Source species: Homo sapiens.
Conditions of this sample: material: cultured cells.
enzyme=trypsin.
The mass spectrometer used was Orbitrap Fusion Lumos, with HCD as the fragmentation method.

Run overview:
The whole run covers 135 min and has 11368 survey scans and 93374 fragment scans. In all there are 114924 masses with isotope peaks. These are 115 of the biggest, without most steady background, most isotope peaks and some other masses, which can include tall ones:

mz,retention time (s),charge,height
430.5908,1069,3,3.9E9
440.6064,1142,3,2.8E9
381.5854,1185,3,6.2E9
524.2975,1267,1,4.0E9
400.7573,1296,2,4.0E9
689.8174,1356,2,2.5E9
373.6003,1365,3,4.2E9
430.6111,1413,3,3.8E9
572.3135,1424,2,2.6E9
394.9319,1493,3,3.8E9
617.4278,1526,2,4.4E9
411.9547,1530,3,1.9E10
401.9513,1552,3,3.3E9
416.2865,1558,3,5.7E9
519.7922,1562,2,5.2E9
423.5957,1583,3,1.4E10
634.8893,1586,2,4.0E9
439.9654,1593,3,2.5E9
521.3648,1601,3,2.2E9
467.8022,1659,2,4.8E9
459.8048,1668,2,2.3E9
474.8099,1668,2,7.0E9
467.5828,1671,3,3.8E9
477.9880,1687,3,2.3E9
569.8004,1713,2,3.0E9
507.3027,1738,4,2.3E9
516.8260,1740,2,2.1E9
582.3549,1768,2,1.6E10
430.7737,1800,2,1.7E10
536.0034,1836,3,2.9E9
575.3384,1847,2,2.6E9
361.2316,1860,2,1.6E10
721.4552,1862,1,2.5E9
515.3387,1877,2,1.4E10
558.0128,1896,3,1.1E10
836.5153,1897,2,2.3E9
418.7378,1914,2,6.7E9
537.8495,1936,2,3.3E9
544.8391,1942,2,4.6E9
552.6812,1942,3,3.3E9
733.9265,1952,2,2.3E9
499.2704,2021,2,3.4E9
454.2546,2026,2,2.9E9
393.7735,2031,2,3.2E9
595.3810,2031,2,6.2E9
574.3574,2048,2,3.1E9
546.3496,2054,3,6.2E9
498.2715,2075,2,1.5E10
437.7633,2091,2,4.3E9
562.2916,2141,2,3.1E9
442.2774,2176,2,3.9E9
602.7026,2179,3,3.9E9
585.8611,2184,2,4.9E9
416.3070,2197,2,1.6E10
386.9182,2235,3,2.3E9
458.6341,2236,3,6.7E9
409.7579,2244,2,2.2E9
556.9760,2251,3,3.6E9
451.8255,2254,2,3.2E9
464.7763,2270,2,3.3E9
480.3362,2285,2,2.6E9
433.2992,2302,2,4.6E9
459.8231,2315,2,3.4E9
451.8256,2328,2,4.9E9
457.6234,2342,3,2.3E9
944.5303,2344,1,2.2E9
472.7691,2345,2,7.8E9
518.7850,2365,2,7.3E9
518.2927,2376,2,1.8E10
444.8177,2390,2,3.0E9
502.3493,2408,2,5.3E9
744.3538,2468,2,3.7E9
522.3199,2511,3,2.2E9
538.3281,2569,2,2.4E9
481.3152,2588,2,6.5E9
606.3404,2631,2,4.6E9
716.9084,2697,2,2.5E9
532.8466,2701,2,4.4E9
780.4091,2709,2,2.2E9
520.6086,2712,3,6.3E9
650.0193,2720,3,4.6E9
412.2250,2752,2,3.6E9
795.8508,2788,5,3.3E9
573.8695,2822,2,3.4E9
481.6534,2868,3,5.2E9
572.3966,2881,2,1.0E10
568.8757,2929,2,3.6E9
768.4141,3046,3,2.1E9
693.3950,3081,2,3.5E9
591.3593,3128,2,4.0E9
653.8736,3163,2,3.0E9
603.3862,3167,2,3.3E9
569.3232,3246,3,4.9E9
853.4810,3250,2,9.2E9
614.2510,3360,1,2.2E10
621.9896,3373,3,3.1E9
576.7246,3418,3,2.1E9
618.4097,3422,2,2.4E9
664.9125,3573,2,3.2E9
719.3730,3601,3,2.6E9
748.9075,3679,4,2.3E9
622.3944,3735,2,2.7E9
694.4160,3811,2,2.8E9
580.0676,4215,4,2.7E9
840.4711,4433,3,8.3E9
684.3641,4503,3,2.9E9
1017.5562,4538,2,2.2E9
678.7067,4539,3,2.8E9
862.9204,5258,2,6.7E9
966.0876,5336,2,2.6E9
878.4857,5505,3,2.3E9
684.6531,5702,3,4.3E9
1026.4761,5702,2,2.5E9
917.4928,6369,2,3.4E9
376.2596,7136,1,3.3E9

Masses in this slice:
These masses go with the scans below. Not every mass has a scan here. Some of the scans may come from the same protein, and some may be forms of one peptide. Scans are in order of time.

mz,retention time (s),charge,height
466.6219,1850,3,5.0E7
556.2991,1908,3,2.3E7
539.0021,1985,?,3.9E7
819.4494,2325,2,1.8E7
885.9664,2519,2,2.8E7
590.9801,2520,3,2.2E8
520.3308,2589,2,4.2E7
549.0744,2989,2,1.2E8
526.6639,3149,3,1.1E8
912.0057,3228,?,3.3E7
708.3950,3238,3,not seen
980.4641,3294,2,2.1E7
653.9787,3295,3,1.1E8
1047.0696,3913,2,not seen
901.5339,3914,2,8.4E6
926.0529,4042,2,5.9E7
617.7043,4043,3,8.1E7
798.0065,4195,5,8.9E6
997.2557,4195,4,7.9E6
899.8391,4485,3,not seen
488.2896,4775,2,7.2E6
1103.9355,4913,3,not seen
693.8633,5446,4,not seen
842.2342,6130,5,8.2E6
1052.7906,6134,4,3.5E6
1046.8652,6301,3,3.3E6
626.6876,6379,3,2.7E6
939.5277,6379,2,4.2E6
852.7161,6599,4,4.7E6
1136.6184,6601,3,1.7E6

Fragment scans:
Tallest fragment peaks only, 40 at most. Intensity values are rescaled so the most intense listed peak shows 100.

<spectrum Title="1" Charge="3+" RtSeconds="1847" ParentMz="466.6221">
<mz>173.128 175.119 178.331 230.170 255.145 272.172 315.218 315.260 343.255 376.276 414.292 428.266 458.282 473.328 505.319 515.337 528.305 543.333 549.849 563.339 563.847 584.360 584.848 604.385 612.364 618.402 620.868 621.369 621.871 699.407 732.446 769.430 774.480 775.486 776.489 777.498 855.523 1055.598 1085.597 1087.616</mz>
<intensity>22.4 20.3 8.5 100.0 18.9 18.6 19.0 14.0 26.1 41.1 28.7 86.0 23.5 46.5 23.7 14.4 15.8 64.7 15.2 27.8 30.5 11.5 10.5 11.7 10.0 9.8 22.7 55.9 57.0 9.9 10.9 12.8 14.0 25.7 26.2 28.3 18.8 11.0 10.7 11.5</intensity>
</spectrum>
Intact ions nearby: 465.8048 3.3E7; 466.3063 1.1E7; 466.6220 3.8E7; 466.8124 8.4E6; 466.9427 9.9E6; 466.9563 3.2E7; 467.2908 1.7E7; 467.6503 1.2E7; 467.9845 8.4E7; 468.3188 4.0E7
Likeliest peptide: [TMT6plex]-LAEPEK[TMT6plex]PR
Match probability: 0.99
Competing matches: -
What each peak is: 230.17 tag ion | 428.27 y5(2+) | 543.33 b3 | 563.85 b6(2+) | 414.29 b2 | 343.26 b1 | 175.12 y1 | 315.22 y3(2+) | 255.15 y2-NH3 | 855.52 y5 | 272.17 y2 | 528.31 y7(2+) | 515.34 a3 | 315.26 a1 | 769.43 b5 | 584.36 int PEK[TMT6plex] | 1055.60 y7

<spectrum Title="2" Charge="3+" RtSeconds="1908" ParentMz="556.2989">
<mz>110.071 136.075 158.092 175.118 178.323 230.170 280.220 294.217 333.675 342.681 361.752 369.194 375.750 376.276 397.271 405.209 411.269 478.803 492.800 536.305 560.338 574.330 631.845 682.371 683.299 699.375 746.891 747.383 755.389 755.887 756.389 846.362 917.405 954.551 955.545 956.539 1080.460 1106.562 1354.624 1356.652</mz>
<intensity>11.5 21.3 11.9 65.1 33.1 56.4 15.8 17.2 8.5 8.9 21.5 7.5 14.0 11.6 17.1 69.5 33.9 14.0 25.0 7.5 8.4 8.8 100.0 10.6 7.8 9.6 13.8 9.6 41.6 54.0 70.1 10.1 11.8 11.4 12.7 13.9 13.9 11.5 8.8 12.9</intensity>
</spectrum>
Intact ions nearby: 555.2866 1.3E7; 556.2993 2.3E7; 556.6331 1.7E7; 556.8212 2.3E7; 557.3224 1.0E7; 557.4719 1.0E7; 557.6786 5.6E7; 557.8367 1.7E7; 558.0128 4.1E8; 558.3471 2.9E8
Likeliest peptide: [TMT6plex]-K[TMT6plex]YAYYDTER
Match probability: 0.99
Competing matches: -
What each peak is: 631.85 b6(2+) | 405.21 y3 | 175.12 y1 | 230.17 tag ion | 411.27 b3(2+) | 492.80 b4(2+) | 136.08 immonium Y | 294.22 b1(2+) | 375.75 b2(2+) | 1080.46 y8 | 746.89 b8(2+) | 158.09 y1-NH3 | 917.41 y7 | 682.37 b7(2+) | 846.36 y6 | 574.33 b5(2+) | 683.30 y5

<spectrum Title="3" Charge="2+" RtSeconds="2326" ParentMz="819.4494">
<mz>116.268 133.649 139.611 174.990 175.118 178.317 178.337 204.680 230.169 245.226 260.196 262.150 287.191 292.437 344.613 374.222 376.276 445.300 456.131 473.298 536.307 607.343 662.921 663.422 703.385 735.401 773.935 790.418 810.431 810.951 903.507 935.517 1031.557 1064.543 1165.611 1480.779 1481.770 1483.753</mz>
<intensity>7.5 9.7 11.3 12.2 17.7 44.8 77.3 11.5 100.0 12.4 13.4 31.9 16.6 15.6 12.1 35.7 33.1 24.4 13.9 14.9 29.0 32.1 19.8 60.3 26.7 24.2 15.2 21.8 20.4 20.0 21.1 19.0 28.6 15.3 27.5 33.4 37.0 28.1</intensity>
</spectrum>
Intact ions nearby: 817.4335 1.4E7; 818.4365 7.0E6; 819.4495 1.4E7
Likeliest peptide: [TMT6plex]-GSVTESIQAC[Carbamidomethyl]K[TMT6plex]
Match probability: 0.50
Competing matches: [TMT6plex]-GSVTESLQAC[Carbamidomethyl]K[TMT6plex], 0.50
What each peak is (best match): 230.17 tag ion | 374.22 b2 | 376.28 y1 | 607.34 y3 | 536.31 y2 | 1031.56 b8 | 1165.61 y8 | 703.39 b5 | 445.30 a3 | 735.40 y4 | 790.42 b6 | 903.51 b7 | 935.52 y6 | 287.19 b1 | 473.30 b3

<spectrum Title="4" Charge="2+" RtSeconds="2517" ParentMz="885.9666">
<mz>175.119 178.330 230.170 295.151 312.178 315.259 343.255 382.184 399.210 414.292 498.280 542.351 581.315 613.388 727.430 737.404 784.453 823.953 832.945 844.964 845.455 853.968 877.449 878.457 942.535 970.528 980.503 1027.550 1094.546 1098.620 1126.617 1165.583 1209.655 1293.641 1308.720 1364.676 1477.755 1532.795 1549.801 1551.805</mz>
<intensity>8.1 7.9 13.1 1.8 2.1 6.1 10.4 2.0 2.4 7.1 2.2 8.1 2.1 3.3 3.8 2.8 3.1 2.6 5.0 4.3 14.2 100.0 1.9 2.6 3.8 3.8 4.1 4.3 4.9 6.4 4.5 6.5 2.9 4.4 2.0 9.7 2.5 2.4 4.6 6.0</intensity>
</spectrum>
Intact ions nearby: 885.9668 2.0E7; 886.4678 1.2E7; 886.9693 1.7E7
Likeliest peptide: [TMT6plex]-LAQANGWGVM[Oxidation]VSHR
Match probability: 0.99
Competing matches: -
What each peak is: 853.97 parent-CH4SO(2+) | 230.17 tag ion | 343.26 b1 | 1364.68 y13-CH4SO | 542.35 b3 | 175.12 y1 | 414.29 b2 | 1165.58 y11-CH4SO | 1098.62 a9 | 315.26 a1 | 1094.55 y10-CH4SO | 1126.62 b9 | 1293.64 y12-CH4SO | 1027.55 b8 | 980.50 y9-CH4SO | 942.54 a7 | 727.43 b5 | 970.53 b7 | 613.39 b4 | 784.45 b6 | 1209.66 b10-CH4SO | 737.40 y7-CH4SO | 399.21 y3 | 498.28 y4 | 581.32 y5-CH4SO | 312.18 y2 | 382.18 y3-NH3 | 1308.72 b11-CH4SO | 877.45 parent-NH3(2+) | 295.15 y2-NH3

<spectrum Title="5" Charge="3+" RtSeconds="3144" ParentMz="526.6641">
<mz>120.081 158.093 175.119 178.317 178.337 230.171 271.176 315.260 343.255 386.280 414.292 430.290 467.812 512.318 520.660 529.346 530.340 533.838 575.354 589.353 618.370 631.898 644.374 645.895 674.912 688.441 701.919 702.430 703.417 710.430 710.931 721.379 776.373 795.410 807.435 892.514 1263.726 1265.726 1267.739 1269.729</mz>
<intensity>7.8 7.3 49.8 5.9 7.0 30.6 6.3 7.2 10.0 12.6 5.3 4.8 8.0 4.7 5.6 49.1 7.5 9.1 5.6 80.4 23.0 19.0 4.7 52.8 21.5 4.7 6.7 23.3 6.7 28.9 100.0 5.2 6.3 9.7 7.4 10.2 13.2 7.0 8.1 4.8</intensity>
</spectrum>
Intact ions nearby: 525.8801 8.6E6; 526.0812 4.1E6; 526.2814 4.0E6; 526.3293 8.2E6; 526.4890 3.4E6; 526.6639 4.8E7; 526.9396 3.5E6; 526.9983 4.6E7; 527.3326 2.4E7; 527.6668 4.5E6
Likeliest peptide: [TMT6plex]-LAK[TMT6plex]YN[Deamidated]QLLR
Match probability: 0.98
Competing matches: -
What each peak is: 589.35 b6(2+) | 645.90 b7(2+) | 175.12 y1 | 529.35 y4 | 230.17 tag ion | 618.37 y8(2+) | 386.28 b3(2+) | 343.26 b1 | 467.81 b4(2+) | 807.44 y6 | 158.09 y1-NH3 | 315.26 a1 | 271.18 y2-NH3 | 520.66 parent-H2O(3+) | 414.29 b2 | 512.32 y4-NH3 | 644.37 y5

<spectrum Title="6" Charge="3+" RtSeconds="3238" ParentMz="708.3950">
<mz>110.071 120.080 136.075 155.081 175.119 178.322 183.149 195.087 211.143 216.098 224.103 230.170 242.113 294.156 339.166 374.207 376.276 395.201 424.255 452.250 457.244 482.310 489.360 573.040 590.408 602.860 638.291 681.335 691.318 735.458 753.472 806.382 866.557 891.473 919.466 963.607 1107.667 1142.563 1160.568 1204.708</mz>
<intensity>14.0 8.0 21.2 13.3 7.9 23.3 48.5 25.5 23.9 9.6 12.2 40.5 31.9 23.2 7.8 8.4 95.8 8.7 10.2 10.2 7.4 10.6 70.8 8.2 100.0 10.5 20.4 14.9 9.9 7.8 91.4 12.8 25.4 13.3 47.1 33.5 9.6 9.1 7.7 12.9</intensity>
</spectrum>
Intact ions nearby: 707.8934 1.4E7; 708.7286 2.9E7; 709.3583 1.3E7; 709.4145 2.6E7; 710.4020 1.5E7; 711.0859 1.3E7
Likeliest peptide: GHVTQDAPIPGSPLYTIK[TMT6plex]
Match probability: 0.99
Competing matches: -
What each peak is: 590.41 y3 | 376.28 y1 | 753.47 y4 | 489.36 y2 | 183.15 int PI-CO | 919.47 b9 | 230.17 tag ion | 963.61 y6 | 242.11 int PGS | 195.09 b2 | 866.56 y5 | 211.14 int PI | 294.16 b3 | 136.08 immonium Y | 638.29 b6 | 110.07 immonium H | 891.47 a9 | 155.08 int PG | 1204.71 y9 | 806.38 b8 | 224.10 int PGS-H2O | 482.31 y6(2+) | 602.86 y9(2+) | 452.25 int PIPGS | 691.32 b7-H2O | 1107.67 y8 | 1142.56 b12-H2O | 395.20 b4 | 374.21 int PLY | 339.17 int PGSP | 735.46 y4-H2O | 1160.57 b12

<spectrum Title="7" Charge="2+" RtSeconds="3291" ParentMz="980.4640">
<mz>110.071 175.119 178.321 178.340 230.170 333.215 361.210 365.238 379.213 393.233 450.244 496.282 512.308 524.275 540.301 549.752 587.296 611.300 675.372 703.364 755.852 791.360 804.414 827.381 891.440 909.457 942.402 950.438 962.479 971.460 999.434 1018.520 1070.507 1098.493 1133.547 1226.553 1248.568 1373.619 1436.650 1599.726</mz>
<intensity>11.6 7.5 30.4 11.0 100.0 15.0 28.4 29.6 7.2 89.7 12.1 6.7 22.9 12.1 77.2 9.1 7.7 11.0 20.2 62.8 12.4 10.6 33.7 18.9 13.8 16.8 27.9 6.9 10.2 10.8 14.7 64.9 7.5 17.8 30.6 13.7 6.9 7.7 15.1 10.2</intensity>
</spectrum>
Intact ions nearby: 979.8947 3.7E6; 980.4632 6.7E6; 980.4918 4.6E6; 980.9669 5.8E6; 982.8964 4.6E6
Likeliest peptide: [TMT6plex]-MYSTDDGVQFHAFGR
Match probability: 0.99
Competing matches: -
What each peak is: 230.17 tag ion | 1018.52 y9 | 1133.55 y10 | 361.21 b1 | 942.40 b6 | 827.38 b5 | 1098.49 b8 | 1436.65 y13 | 333.22 a1 | 999.43 b7 | 1226.55 b9 | 755.85 b11(2+) | 524.28 b2 | 450.24 y4 | 110.07 immonium H | 611.30 b3 | 971.46 parent-H2O(2+) | 791.36 b12(2+) | 1599.73 y14 | 1373.62 b10 | 587.30 y5 | 175.12 y1 | 379.21 y3 | 1248.57 y11 | 496.28 a2

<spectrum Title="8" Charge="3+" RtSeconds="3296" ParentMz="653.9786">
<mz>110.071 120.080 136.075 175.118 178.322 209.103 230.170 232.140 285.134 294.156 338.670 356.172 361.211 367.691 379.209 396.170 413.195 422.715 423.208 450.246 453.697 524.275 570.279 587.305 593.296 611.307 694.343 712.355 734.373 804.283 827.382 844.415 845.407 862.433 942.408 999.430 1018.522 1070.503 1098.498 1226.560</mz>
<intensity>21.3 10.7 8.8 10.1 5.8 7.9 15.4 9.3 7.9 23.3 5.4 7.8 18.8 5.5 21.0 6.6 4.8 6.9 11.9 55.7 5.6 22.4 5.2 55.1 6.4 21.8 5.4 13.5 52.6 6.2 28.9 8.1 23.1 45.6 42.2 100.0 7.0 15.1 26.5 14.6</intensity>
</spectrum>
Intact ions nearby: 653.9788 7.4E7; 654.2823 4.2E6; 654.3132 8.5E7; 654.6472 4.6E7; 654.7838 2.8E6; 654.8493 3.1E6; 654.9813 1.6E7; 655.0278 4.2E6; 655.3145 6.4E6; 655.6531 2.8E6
Same neutral mass as scan 7, in a different charge state and at about the same time. Shared peaks include scan 7's b7, b8, b9, y1, y3, y4, y5 and y9.
Likeliest peptide: [TMT6plex]-MYSTDDGVQFHAFGR
Match probability: 0.99
Competing matches: -
What each peak is: 999.43 b7 | 450.25 y4 | 587.31 y5 | 734.37 y6 | 862.43 y7 | 942.41 b6 | 827.38 b5 | 1098.50 b8 | 294.16 y5(2+) | 845.41 y7-NH3 | 524.28 b2 | 611.31 b3 | 110.07 immonium H | 379.21 y3 | 361.21 b1 | 230.17 tag ion | 1070.50 a8 | 1226.56 b9 | 712.36 b4 | 423.21 y7-NH3(2+) | 120.08 immonium F | 175.12 y1 | 232.14 y2 | 136.08 immonium Y | 285.13 int FH | 209.10 int HA | 356.17 int FHA | 1018.52 y9 | 593.30 b3-H2O | 367.69 y6(2+) | 694.34 b4-H2O | 570.28 y5-NH3 | 413.20 int QFH

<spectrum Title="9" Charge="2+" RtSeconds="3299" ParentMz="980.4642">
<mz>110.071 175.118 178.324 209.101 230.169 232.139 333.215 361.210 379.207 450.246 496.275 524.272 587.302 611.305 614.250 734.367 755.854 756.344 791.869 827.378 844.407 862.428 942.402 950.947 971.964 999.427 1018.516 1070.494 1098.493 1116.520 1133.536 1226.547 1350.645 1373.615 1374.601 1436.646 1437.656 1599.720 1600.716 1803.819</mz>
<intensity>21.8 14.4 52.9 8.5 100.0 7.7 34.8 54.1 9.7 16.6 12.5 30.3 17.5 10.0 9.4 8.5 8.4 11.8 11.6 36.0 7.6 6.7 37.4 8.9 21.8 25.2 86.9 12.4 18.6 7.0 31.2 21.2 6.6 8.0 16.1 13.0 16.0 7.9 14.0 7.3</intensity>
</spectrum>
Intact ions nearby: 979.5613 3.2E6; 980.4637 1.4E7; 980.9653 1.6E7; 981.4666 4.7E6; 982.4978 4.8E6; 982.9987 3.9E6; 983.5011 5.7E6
The same neutral mass as scan 8, in a different charge state and at about the same time. Recurring here: that scan's y1, y2, y3, y4, y5, y6, y7 and y9.
Likeliest peptide: [TMT6plex]-MYSTDDGVQFHAFGR
Match probability: 0.99
Competing matches: -
What each peak is: 230.17 tag ion | 1018.52 y9 | 361.21 b1 | 942.40 b6 | 827.38 b5 | 333.22 a1 | 1133.54 y10 | 524.27 b2 | 999.43 b7 | 110.07 immonium H | 1226.55 b9 | 1098.49 b8 | 587.30 y5 | 450.25 y4 | 1437.66 y13+i | 175.12 y1 | 1600.72 y14+i | 1436.65 y13 | 496.28 a2 | 1070.49 a8 | 611.31 b3 | 379.21 y3 | 734.37 y6 | 209.10 int HA | 1373.62 b10 | 1599.72 y14 | 232.14 y2 | 1116.52 y10-NH3 | 862.43 y7

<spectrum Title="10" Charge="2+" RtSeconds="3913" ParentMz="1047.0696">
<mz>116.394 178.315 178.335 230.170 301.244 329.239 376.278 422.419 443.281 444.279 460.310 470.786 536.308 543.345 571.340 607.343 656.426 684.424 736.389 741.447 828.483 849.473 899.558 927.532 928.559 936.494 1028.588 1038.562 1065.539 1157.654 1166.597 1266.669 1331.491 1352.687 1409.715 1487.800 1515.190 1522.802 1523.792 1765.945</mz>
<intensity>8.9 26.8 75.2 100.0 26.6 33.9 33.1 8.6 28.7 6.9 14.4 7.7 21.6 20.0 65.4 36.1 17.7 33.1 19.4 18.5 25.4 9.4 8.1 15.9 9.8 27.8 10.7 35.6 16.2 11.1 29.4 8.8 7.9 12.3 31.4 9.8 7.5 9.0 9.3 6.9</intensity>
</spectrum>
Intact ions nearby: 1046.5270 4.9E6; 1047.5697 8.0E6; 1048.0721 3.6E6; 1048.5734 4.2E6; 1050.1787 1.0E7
Likeliest peptide: [TMT6plex]-VNQIGSVTESIQ[Deamidated]AC[Carbamidomethyl]K[TMT6plex]
Match probability: 0.50
Competing matches: [TMT6plex]-VNQIGSVTESLQ[Deamidated]AC[Carbamidomethyl]K[TMT6plex], 0.50
What each peak is (best match): 230.17 tag ion | 571.34 b3 | 607.34 y3 | 1038.56 parent-NH3(2+) | 329.24 b1 | 376.28 y1 | 684.42 b4 | 1409.72 y11 | 1166.60 y8 | 443.28 b2 | 936.49 y6 | 301.24 a1 | 828.48 b6 | 536.31 y2 | 543.35 a3 | 736.39 y4 | 741.45 b5 | 656.43 a4 | 1065.54 y7 | 927.53 b7 | 1352.69 y10 | 1157.65 b9 | 1028.59 b8 | 849.47 y5 | 1522.80 y12 | 899.56 a7

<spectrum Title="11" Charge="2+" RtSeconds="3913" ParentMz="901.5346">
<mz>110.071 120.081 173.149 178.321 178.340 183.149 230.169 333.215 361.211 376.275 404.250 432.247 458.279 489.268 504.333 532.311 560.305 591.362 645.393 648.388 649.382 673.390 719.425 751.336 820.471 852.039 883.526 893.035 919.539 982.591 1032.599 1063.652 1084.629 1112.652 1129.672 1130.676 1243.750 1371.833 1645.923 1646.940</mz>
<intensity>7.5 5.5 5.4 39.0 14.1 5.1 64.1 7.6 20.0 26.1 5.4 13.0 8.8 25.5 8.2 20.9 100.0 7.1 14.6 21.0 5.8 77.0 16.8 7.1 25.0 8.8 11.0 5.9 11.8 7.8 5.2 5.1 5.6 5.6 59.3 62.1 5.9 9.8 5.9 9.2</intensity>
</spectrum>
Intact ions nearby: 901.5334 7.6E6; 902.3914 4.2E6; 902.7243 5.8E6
Likeliest peptide: [TMT6plex]-MAGAIPLVTAGSQK[TMT6plex]
Match probability: 0.99
Competing matches: -
What each peak is: 560.31 b4 | 673.39 b5 | 230.17 tag ion | 1130.68 y9+i | 1129.67 y9 | 376.28 y1 | 489.27 b3 | 820.47 y6 | 648.39 y4 | 532.31 a4 | 361.21 b1 | 719.43 y5 | 645.39 a5 | 432.25 b2 | 919.54 y7 | 883.53 b7 | 504.33 y2 | 982.59 b8 | 333.22 a1 | 591.36 y3 | 1112.65 y9-NH3 | 404.25 a2

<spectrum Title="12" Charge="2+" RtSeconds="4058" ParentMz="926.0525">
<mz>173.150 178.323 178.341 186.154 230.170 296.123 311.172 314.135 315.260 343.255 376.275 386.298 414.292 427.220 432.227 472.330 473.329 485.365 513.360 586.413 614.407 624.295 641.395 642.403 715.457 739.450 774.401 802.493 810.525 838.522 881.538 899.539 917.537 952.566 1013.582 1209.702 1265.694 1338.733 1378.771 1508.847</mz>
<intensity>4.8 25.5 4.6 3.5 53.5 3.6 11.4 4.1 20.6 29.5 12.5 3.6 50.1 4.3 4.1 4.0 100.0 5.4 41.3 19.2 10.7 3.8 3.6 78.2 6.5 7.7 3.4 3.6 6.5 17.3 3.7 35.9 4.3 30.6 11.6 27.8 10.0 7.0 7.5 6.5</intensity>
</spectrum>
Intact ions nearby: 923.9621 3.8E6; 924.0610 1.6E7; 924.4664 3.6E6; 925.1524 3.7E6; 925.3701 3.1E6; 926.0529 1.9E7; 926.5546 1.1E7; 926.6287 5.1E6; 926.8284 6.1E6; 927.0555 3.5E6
Likeliest peptide: [TMT6plex]-IAVEPVNPSELPK[TMT6plex]
Match probability: 0.99
Competing matches: -
What each peak is: 473.33 y2 | 642.40 b4 | 230.17 tag ion | 414.29 b2 | 513.36 b3 | 899.54 y6 | 952.57 b7 | 343.26 b1 | 1209.70 y9 | 315.26 a1 | 586.41 y3 | 838.52 b6 | 376.28 y1 | 1013.58 y7 | 311.17 int PVN | 614.41 a4 | 1265.69 b10 | 739.45 b5 | 1378.77 b11 | 810.53 a6 | 715.46 y4 | 1508.85 y12 | 485.37 a3 | 427.22 int PSEL | 917.54 parent-NH3(2+) | 314.14 int PSE | 624.30 int PVNPSE | 802.49 y5 | 386.30 a2 | 296.12 int PSE-H2O

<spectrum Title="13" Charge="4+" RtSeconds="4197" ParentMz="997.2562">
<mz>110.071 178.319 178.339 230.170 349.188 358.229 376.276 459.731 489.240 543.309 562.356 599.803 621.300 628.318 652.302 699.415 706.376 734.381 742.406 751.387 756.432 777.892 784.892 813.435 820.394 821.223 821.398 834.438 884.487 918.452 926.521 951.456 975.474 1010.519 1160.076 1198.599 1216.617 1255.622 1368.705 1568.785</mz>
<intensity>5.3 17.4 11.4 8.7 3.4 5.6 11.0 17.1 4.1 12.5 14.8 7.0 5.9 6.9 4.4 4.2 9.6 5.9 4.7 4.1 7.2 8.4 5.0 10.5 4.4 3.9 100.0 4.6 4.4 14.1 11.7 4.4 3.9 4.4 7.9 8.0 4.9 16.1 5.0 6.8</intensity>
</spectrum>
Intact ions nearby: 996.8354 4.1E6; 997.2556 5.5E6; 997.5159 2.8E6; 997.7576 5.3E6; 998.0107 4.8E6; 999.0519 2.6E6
Likeliest peptide: [TMT6plex]-QGQYDPPPGASNILGLEASGHVAELGPGC[Carbamidomethyl]QGHWK[TMT6plex]
Match probability: 0.99
Competing matches: -
What each peak is: 821.40 b5 | 1255.62 y9 | 562.36 y2 | 918.45 b6 | 543.31 b3 | 376.28 y1 | 706.38 b4 | 230.17 tag ion | 1198.60 y8 | 1160.08 b21(2+) | 756.43 y4 | 599.80 y8(2+) | 628.32 y9(2+) | 1568.79 y12 | 358.23 b1 | 110.07 immonium H | 1368.71 y10 | 784.89 y12(2+) | 1216.62 y21(2+) | 834.44 y13(2+) | 884.49 y5 | 699.42 y3 | 349.19 int PPPG

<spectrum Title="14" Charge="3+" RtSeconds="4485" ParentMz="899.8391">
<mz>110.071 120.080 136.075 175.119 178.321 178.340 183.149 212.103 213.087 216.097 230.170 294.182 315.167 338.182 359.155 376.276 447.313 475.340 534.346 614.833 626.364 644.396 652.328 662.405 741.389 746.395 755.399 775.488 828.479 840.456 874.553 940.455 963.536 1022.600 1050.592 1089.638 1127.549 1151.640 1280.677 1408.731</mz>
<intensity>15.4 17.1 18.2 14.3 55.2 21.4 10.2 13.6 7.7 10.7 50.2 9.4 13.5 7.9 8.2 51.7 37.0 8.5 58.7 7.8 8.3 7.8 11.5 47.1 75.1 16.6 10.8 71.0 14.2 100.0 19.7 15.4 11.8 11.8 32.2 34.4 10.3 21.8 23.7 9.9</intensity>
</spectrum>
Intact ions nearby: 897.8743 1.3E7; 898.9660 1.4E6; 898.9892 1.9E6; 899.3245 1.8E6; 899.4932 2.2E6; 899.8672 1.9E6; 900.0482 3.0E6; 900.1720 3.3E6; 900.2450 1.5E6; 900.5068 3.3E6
Likeliest peptide: VALRGEDVPLTEQTVSQVLQSAK[TMT6plex]
Match probability: 0.99
Competing matches: -
What each peak is: 840.46 b8 | 741.39 b7 | 775.49 y5 | 534.35 y3 | 376.28 y1 | 230.17 tag ion | 662.41 y4 | 447.31 y2 | 1089.64 y8 | 1050.59 b10 | 1280.68 b12 | 1151.64 b11 | 874.55 y6 | 746.40 b14-H2O(2+) | 315.17 int VSQ | 1022.60 a10 | 755.40 b14(2+) | 216.10 int SQ | 1408.73 b13 | 626.36 b6 | 359.16 int TEQ | 644.40 y4-H2O

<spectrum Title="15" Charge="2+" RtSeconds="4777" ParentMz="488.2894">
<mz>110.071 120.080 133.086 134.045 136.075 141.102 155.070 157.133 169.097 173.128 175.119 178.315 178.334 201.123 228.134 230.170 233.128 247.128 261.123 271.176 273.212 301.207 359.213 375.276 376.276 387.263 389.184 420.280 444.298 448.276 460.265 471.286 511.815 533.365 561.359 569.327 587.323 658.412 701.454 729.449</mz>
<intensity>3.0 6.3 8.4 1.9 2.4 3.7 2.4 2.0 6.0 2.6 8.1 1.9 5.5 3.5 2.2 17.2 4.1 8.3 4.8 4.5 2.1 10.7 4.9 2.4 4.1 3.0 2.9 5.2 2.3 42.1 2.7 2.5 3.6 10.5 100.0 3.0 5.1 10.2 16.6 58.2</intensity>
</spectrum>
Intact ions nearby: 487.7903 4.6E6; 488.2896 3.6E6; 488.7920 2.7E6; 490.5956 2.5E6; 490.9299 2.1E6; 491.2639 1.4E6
Likeliest peptide: [TMT6plex]-AFIPAID
Match probability: 0.98
Competing matches: -
What each peak is: 561.36 b3 | 729.45 b5 | 448.28 b2 | 230.17 tag ion | 701.45 a5 | 301.21 b1 | 533.37 a3 | 658.41 b4 | 247.13 y2 | 120.08 immonium F | 169.10 int PA | 420.28 a2 | 141.10 int PA-CO | 273.21 a1 | 134.05 y1

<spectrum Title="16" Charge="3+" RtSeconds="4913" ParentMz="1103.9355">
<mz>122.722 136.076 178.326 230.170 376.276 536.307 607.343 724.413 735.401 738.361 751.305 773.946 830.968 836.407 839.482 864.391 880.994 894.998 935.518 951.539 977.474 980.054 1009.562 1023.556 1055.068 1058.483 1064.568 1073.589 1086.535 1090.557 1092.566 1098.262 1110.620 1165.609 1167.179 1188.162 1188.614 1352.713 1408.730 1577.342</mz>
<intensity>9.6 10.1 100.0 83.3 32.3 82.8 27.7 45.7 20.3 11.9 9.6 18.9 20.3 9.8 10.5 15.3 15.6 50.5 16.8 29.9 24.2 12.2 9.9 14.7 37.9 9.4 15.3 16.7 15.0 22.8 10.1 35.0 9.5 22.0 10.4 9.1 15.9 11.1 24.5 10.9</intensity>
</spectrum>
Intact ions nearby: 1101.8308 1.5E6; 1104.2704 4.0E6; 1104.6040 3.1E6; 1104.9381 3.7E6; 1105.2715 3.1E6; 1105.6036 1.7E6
Likeliest peptide: [TMT6plex]-SC[Carbamidomethyl]NC[Carbamidomethyl]LLLK[TMT6plex]VNQIGSVTESLQAC[Carbamidomethyl]K[TMT6plex]
Match probability: 0.99
Competing matches: -
What each peak is: 230.17 tag ion | 536.31 y2 | 895.00 b11(2+) | 724.41 b8(2+) | 1098.26 parent-NH3(3+) | 376.28 y1 | 951.54 b12(2+) | 607.34 y3 | 1408.73 y11 | 977.47 b6 | 1090.56 b7 | 1165.61 y8 | 735.40 y4 | 830.97 b10(2+) | 773.95 b9(2+) | 935.52 y6 | 1064.57 y7 | 864.39 b5 | 1023.56 b14(2+) | 980.05 b13(2+) | 751.31 b4 | 1110.62 y16(2+)

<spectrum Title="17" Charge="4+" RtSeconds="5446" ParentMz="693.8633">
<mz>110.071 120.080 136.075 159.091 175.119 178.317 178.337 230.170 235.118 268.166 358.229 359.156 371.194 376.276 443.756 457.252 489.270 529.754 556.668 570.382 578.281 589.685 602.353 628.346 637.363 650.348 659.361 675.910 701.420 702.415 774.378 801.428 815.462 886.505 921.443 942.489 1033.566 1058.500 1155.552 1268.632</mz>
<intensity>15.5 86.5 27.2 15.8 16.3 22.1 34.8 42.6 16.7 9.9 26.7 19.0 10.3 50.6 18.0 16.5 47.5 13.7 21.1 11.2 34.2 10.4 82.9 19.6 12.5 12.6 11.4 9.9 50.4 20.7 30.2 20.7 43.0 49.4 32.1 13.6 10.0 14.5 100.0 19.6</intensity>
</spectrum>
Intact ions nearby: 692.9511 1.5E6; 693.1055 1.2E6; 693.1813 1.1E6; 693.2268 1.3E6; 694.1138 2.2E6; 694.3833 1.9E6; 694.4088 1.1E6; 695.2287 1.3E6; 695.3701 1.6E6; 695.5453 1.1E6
Likeliest peptide: [TMT6plex]-QMLVNAFTEQILPHFSTEGPQR
Match probability: 0.99
Competing matches: -
What each peak is: 1155.55 y10 | 120.08 immonium F | 602.35 b3 | 701.42 b4 | 886.51 b6 | 489.27 b2 | 815.46 b5 | 230.17 tag ion | 578.28 y10(2+) | 921.44 y8 | 774.38 y7 | 358.23 b1 | 1268.63 y11 | 359.16 int TEQ | 235.12 int PH | 457.25 y4 | 175.12 y1 | 110.07 immonium H | 1058.50 y9 | 529.75 y9(2+) | 371.19 int EQI | 1033.57 b7

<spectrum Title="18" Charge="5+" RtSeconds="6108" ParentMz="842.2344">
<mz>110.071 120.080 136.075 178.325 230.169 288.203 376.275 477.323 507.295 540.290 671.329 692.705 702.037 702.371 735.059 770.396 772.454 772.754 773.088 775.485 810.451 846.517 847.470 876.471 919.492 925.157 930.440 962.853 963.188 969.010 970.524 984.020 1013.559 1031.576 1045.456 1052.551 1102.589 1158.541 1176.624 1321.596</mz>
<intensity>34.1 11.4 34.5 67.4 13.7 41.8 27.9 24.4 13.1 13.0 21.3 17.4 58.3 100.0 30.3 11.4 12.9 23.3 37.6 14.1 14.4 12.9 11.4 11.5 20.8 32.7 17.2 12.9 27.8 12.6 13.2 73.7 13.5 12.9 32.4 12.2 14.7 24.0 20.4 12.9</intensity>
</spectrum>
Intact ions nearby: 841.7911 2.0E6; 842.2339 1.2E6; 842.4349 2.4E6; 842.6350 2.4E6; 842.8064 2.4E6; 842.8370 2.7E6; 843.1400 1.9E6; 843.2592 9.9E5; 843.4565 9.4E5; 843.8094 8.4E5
Likeliest peptide: [TMT6plex]-SYPSLTTK[TMT6plex]VEESGEHVILGTGELYLDC[Carbamidomethyl]VMHDLR
Match probability: 0.99
Competing matches: -
What each peak is: 702.37 b15(3+)+i | 984.02 b14(2+) | 702.04 b15(3+) | 288.20 y2 | 773.09 b17(3+)+i | 136.08 immonium Y | 110.07 immonium H | 925.16 b22(3+) | 1045.46 y8 | 735.06 b16(3+) | 963.19 b23(3+)+i | 1158.54 y9 | 772.75 b17(3+) | 671.33 y5 | 919.49 b13(2+) | 810.45 b18(3+) | 230.17 tag ion | 540.29 y4 | 962.85 b23(3+) | 1321.60 y10 | 1052.55 b15(2+) | 847.47 b11(2+) | 770.40 y6

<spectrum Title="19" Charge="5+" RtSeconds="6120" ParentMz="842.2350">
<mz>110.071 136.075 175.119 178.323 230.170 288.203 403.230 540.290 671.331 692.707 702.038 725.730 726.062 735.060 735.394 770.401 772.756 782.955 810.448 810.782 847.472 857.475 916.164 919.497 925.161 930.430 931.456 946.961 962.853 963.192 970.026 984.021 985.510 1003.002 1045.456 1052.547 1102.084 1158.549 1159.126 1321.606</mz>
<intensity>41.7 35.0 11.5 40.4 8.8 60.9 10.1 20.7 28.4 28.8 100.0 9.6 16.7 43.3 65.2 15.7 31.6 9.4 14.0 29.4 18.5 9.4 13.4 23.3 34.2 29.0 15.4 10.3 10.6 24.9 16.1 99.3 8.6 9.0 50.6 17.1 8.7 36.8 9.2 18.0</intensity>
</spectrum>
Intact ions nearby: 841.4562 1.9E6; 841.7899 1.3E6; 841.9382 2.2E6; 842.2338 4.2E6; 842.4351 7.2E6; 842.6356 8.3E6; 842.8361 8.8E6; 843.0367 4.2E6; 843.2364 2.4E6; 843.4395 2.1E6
The same precursor as scan 18 and at about the same time. Recurring here: scan 18's b23(3+), y2, y4, y5, y6, y8, y9 and y10.
Likeliest peptide: [TMT6plex]-SYPSLTTK[TMT6plex]VEESGEHVILGTGELYLDC[Carbamidomethyl]VMHDLR
Match probability: 0.99
Competing matches: -
What each peak is: 702.04 b15(3+) | 984.02 b14(2+) | 735.39 b16(3+)+i | 288.20 y2 | 1045.46 y8 | 735.06 b16(3+) | 110.07 immonium H | 1158.55 y9 | 136.08 immonium Y | 925.16 b22(3+) | 772.76 b17(3+) | 810.78 b18(3+)+i | 930.43 y7 | 671.33 y5 | 963.19 b23(3+)+i | 919.50 b13(2+) | 540.29 y4 | 847.47 b11(2+) | 1321.61 y10 | 1052.55 b15(2+) | 770.40 y6 | 810.45 b18(3+) | 175.12 y1 | 962.85 b23(3+) | 403.23 y3 | 782.96 b10(2+) | 1003.00 y17(2+) | 230.17 tag ion | 1102.08 b16(2+)

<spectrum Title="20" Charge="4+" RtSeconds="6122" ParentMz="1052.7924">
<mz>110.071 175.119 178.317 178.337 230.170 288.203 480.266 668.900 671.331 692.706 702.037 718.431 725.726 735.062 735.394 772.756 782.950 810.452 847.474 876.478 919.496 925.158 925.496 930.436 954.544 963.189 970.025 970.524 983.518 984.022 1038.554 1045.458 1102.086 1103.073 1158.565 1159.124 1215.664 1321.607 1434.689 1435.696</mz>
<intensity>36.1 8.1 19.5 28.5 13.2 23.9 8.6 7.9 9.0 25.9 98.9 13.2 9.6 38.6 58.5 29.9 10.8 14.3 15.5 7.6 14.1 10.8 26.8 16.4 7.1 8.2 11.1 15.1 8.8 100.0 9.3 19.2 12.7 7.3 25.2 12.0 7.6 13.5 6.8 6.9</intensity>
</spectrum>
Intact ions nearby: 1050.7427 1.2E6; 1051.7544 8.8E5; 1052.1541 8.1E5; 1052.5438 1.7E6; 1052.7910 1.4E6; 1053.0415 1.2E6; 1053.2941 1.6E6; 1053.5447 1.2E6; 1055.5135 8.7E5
Likeliest peptide: [TMT6plex]-SYPSLTTK[TMT6plex]VEESGEHVILGTGELYLDC[Carbamidomethyl]VMHDLR picked at isotope +1
Match probability: 0.99
Competing matches: -
What each peak is: 984.02 b14(2+) | 702.04 b15(3+) | 735.39 b16(3+)+i | 735.06 b16(3+) | 110.07 immonium H | 772.76 b17(3+) | 925.50 b22(3+)+i | 288.20 y2 | 1045.46 y8 | 930.44 y7 | 847.47 b11(2+) | 810.45 b18(3+) | 919.50 b13(2+) | 1321.61 y10 | 230.17 tag ion | 718.43 b9(2+) | 1102.09 b16(2+) | 782.95 b10(2+) | 925.16 b22(3+) | 671.33 y5 | 480.27 b2 | 175.12 y1 | 668.90 b8(2+) | 1435.70 y11+i | 1434.69 y11

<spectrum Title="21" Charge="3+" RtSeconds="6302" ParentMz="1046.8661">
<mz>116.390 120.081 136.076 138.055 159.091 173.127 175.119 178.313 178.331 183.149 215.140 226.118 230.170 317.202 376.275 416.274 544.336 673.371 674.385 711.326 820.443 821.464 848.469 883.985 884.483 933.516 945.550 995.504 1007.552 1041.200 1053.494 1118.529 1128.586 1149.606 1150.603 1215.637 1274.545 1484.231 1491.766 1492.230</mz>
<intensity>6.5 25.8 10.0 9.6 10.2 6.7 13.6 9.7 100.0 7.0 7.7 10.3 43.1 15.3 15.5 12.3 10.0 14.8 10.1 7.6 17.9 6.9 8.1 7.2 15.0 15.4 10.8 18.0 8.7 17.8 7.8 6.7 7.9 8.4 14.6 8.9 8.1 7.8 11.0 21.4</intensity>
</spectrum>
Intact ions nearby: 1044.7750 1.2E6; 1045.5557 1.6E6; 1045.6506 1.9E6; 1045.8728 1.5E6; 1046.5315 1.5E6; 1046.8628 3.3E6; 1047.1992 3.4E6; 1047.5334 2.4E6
Likeliest peptide: [TMT6plex]-SVQEFLTDMK[TMT6plex]QVFTNAEVYNC[Carbamidomethyl]R picked at isotope +1
Match probability: 0.75
Competing matches: [TMT6plex]-SVQEFLTDMK[TMT6plex]QVFTN[Deamidated]AEVYNC[Carbamidomethyl]R, 0.10
What each peak is (best match): 230.17 tag ion | 120.08 immonium F | 820.44 b5 | 933.52 b6 | 317.20 b1 | 673.37 b4 | 1150.60 b8+i | 175.12 y1 | 416.27 b2 | 544.34 b3 | 136.08 immonium Y | 1149.61 b8 | 711.33 y5

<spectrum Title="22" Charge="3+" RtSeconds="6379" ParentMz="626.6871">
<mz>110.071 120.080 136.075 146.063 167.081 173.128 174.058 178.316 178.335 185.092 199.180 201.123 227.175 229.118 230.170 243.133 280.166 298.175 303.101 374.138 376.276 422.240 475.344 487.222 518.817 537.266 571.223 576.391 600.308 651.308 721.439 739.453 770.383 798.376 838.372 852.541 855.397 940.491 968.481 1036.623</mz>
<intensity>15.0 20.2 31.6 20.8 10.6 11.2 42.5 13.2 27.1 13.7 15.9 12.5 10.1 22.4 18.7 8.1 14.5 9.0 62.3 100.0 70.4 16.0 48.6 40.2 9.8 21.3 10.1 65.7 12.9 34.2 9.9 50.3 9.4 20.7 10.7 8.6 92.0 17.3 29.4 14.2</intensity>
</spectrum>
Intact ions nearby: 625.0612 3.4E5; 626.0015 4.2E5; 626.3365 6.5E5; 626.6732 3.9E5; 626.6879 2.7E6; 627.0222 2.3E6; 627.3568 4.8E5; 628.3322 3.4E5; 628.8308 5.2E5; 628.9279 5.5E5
Likeliest peptide: [Acetyl]-MEALILEPSLYTVK[TMT6plex]
Match probability: 0.99
Competing matches: -
What each peak is: 374.14 b3 | 376.28 y1 | 576.39 y3 | 303.10 b2 | 739.45 y4 | 475.34 y2 | 174.06 b1 | 487.22 b4 | 136.08 immonium Y | 146.06 a1 | 230.17 tag ion | 199.18 int LI-CO | 280.17 int PSL-H2O | 1036.62 y7 | 185.09 int PS | 600.31 b5 | 201.12 int SL | 173.13 int SL-CO | 167.08 int PS-H2O | 227.18 int LI | 721.44 y4-H2O | 518.82 y7(2+) | 298.18 int PSL | 852.54 y5 | 243.13 int LE

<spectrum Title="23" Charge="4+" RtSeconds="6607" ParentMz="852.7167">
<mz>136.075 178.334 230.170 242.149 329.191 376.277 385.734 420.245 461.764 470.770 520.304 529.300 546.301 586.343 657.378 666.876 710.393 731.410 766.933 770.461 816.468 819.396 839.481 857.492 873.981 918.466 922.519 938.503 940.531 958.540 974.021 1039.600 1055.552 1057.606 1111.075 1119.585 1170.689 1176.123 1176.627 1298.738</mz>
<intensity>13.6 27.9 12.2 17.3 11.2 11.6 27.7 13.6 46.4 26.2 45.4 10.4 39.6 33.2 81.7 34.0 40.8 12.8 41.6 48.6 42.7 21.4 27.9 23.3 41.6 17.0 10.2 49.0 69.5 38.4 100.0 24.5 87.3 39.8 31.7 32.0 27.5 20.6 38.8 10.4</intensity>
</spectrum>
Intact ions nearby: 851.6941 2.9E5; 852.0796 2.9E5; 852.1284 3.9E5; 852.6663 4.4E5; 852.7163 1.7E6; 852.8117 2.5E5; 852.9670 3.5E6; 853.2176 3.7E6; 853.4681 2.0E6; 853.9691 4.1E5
Likeliest peptide: [TMT6plex]-IQDALSTVLQYAEDVLSGK[TMT6plex]VSADNTVGR
Match probability: 0.99
Competing matches: -
What each peak is: 974.02 y17(2+) | 1055.55 y18(2+) | 657.38 b4 | 940.53 b7-H2O | 938.50 y16(2+) | 770.46 b5 | 816.47 y14(2+) | 766.93 y13(2+) | 873.98 y15(2+) | 710.39 y12(2+) | 1057.61 b8 | 546.30 y5 | 1176.63 y20(2+)+i | 958.54 b7 | 666.88 y11(2+) | 586.34 b3 | 1119.59 y19(2+) | 1111.08 y19-NH3(2+) | 839.48 b6-H2O | 1170.69 b9 | 1039.60 b8-H2O | 857.49 b6 | 819.40 y8 | 1176.12 y20(2+) | 242.15 int LQ | 918.47 y9 | 136.08 immonium Y | 230.17 tag ion

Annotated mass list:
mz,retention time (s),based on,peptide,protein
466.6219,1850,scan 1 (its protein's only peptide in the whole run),[TMT6plex]-LAEPEK[TMT6plex]PR,MKRN2 (rests on one peptide)
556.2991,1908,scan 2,[TMT6plex]-K[TMT6plex]YAYYDTER,EIF3F
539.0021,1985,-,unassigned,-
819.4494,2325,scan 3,[TMT6plex]-GSVTESIQAC[Carbamidomethyl]K[TMT6plex] (I or L uncertain),ENO1 (or a close relative)
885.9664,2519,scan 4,[TMT6plex]-LAQANGWGVM[Oxidation]VSHR,ENO1
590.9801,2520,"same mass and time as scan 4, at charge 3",[TMT6plex]-LAQANGWGVM[Oxidation]VSHR,ENO1
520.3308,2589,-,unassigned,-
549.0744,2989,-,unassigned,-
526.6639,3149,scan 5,[TMT6plex]-LAK[TMT6plex]YN[Deamidated]QLLR,ENO1
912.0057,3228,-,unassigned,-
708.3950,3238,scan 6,GHVTQDAPIPGSPLYTIK[TMT6plex],EFTUD2
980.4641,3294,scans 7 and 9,[TMT6plex]-MYSTDDGVQFHAFGR,EFTUD2
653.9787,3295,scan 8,[TMT6plex]-MYSTDDGVQFHAFGR,EFTUD2
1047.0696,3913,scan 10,[TMT6plex]-VNQIGSVTESIQ[Deamidated]AC[Carbamidomethyl]K[TMT6plex] (I or L uncertain),ENO1 (or a close relative)
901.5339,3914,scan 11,[TMT6plex]-MAGAIPLVTAGSQK[TMT6plex],TP53I3
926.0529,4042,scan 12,[TMT6plex]-IAVEPVNPSELPK[TMT6plex],EFTUD2
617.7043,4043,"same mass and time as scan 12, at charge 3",[TMT6plex]-IAVEPVNPSELPK[TMT6plex],EFTUD2
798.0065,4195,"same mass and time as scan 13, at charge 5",[TMT6plex]-QGQYDPPPGASNILGLEASGHVAELGPGC[Carbamidomethyl]QGHWK[TMT6plex],TP53I3
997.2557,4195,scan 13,[TMT6plex]-QGQYDPPPGASNILGLEASGHVAELGPGC[Carbamidomethyl]QGHWK[TMT6plex],TP53I3
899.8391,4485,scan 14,VALRGEDVPLTEQTVSQVLQSAK[TMT6plex],COPZ1
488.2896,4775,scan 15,[TMT6plex]-AFIPAID,EFTUD2
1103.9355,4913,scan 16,[TMT6plex]-SC[Carbamidomethyl]NC[Carbamidomethyl]LLLK[TMT6plex]VNQIGSVTESLQAC[Carbamidomethyl]K[TMT6plex],ENO1
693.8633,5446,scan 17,[TMT6plex]-QMLVNAFTEQILPHFSTEGPQR,TP53I3
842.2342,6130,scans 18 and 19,[TMT6plex]-SYPSLTTK[TMT6plex]VEESGEHVILGTGELYLDC[Carbamidomethyl]VMHDLR,EFTUD2
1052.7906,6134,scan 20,[TMT6plex]-SYPSLTTK[TMT6plex]VEESGEHVILGTGELYLDC[Carbamidomethyl]VMHDLR picked at isotope +1,EFTUD2
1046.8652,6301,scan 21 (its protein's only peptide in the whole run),[TMT6plex]-SVQEFLTDMK[TMT6plex]QVFTNAEVYNC[Carbamidomethyl]R picked at isotope +1 (uncertain),BAZ1B (rests on one peptide)
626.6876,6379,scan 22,[Acetyl]-MEALILEPSLYTVK[TMT6plex],COPZ1
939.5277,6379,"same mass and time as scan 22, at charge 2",[Acetyl]-MEALILEPSLYTVK[TMT6plex],COPZ1
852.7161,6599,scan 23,[TMT6plex]-IQDALSTVLQYAEDVLSGK[TMT6plex]VSADNTVGR,EIF3F
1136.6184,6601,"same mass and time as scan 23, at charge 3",[TMT6plex]-IQDALSTVLQYAEDVLSGK[TMT6plex]VSADNTVGR,EIF3F

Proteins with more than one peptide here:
- Scans 2 and 23: 2 peptides of Eukaryotic translation initiation factor 3 subunit F (EIF3F, O00303). These scans cover residues 238-246 and 279-306 of its 357 residues.
- Scans 3, 4, 5, 10 and 16: 5 peptides of Alpha-enolase (ENO1, P06733). These scans cover residues 336-372 and 404-412 of its 434 residues. 2 of the peptides could also come from a close relative.
- Scans 6, 7, 8, 9, 12, 15, 18, 19 and 20: 5 peptides of 116 kDa U5 small nuclear ribonucleoprotein component (EFTUD2, Q15029). These scans cover residues 481-495, 590-602, 613-645 and 855-879 of its 972 residues.
- Scans 11, 13 and 17: 3 peptides of Quinone oxidoreductase PIG3 (TP53I3, Q53FA7). These scans cover residues 48-81, 163-176 and 275-296 of its 332 residues.
- Scans 14 and 22: 2 peptides of Coatomer subunit zeta-1 (COPZ1, P61923). These scans cover residues 1-14 and 146-168 of its 177 residues.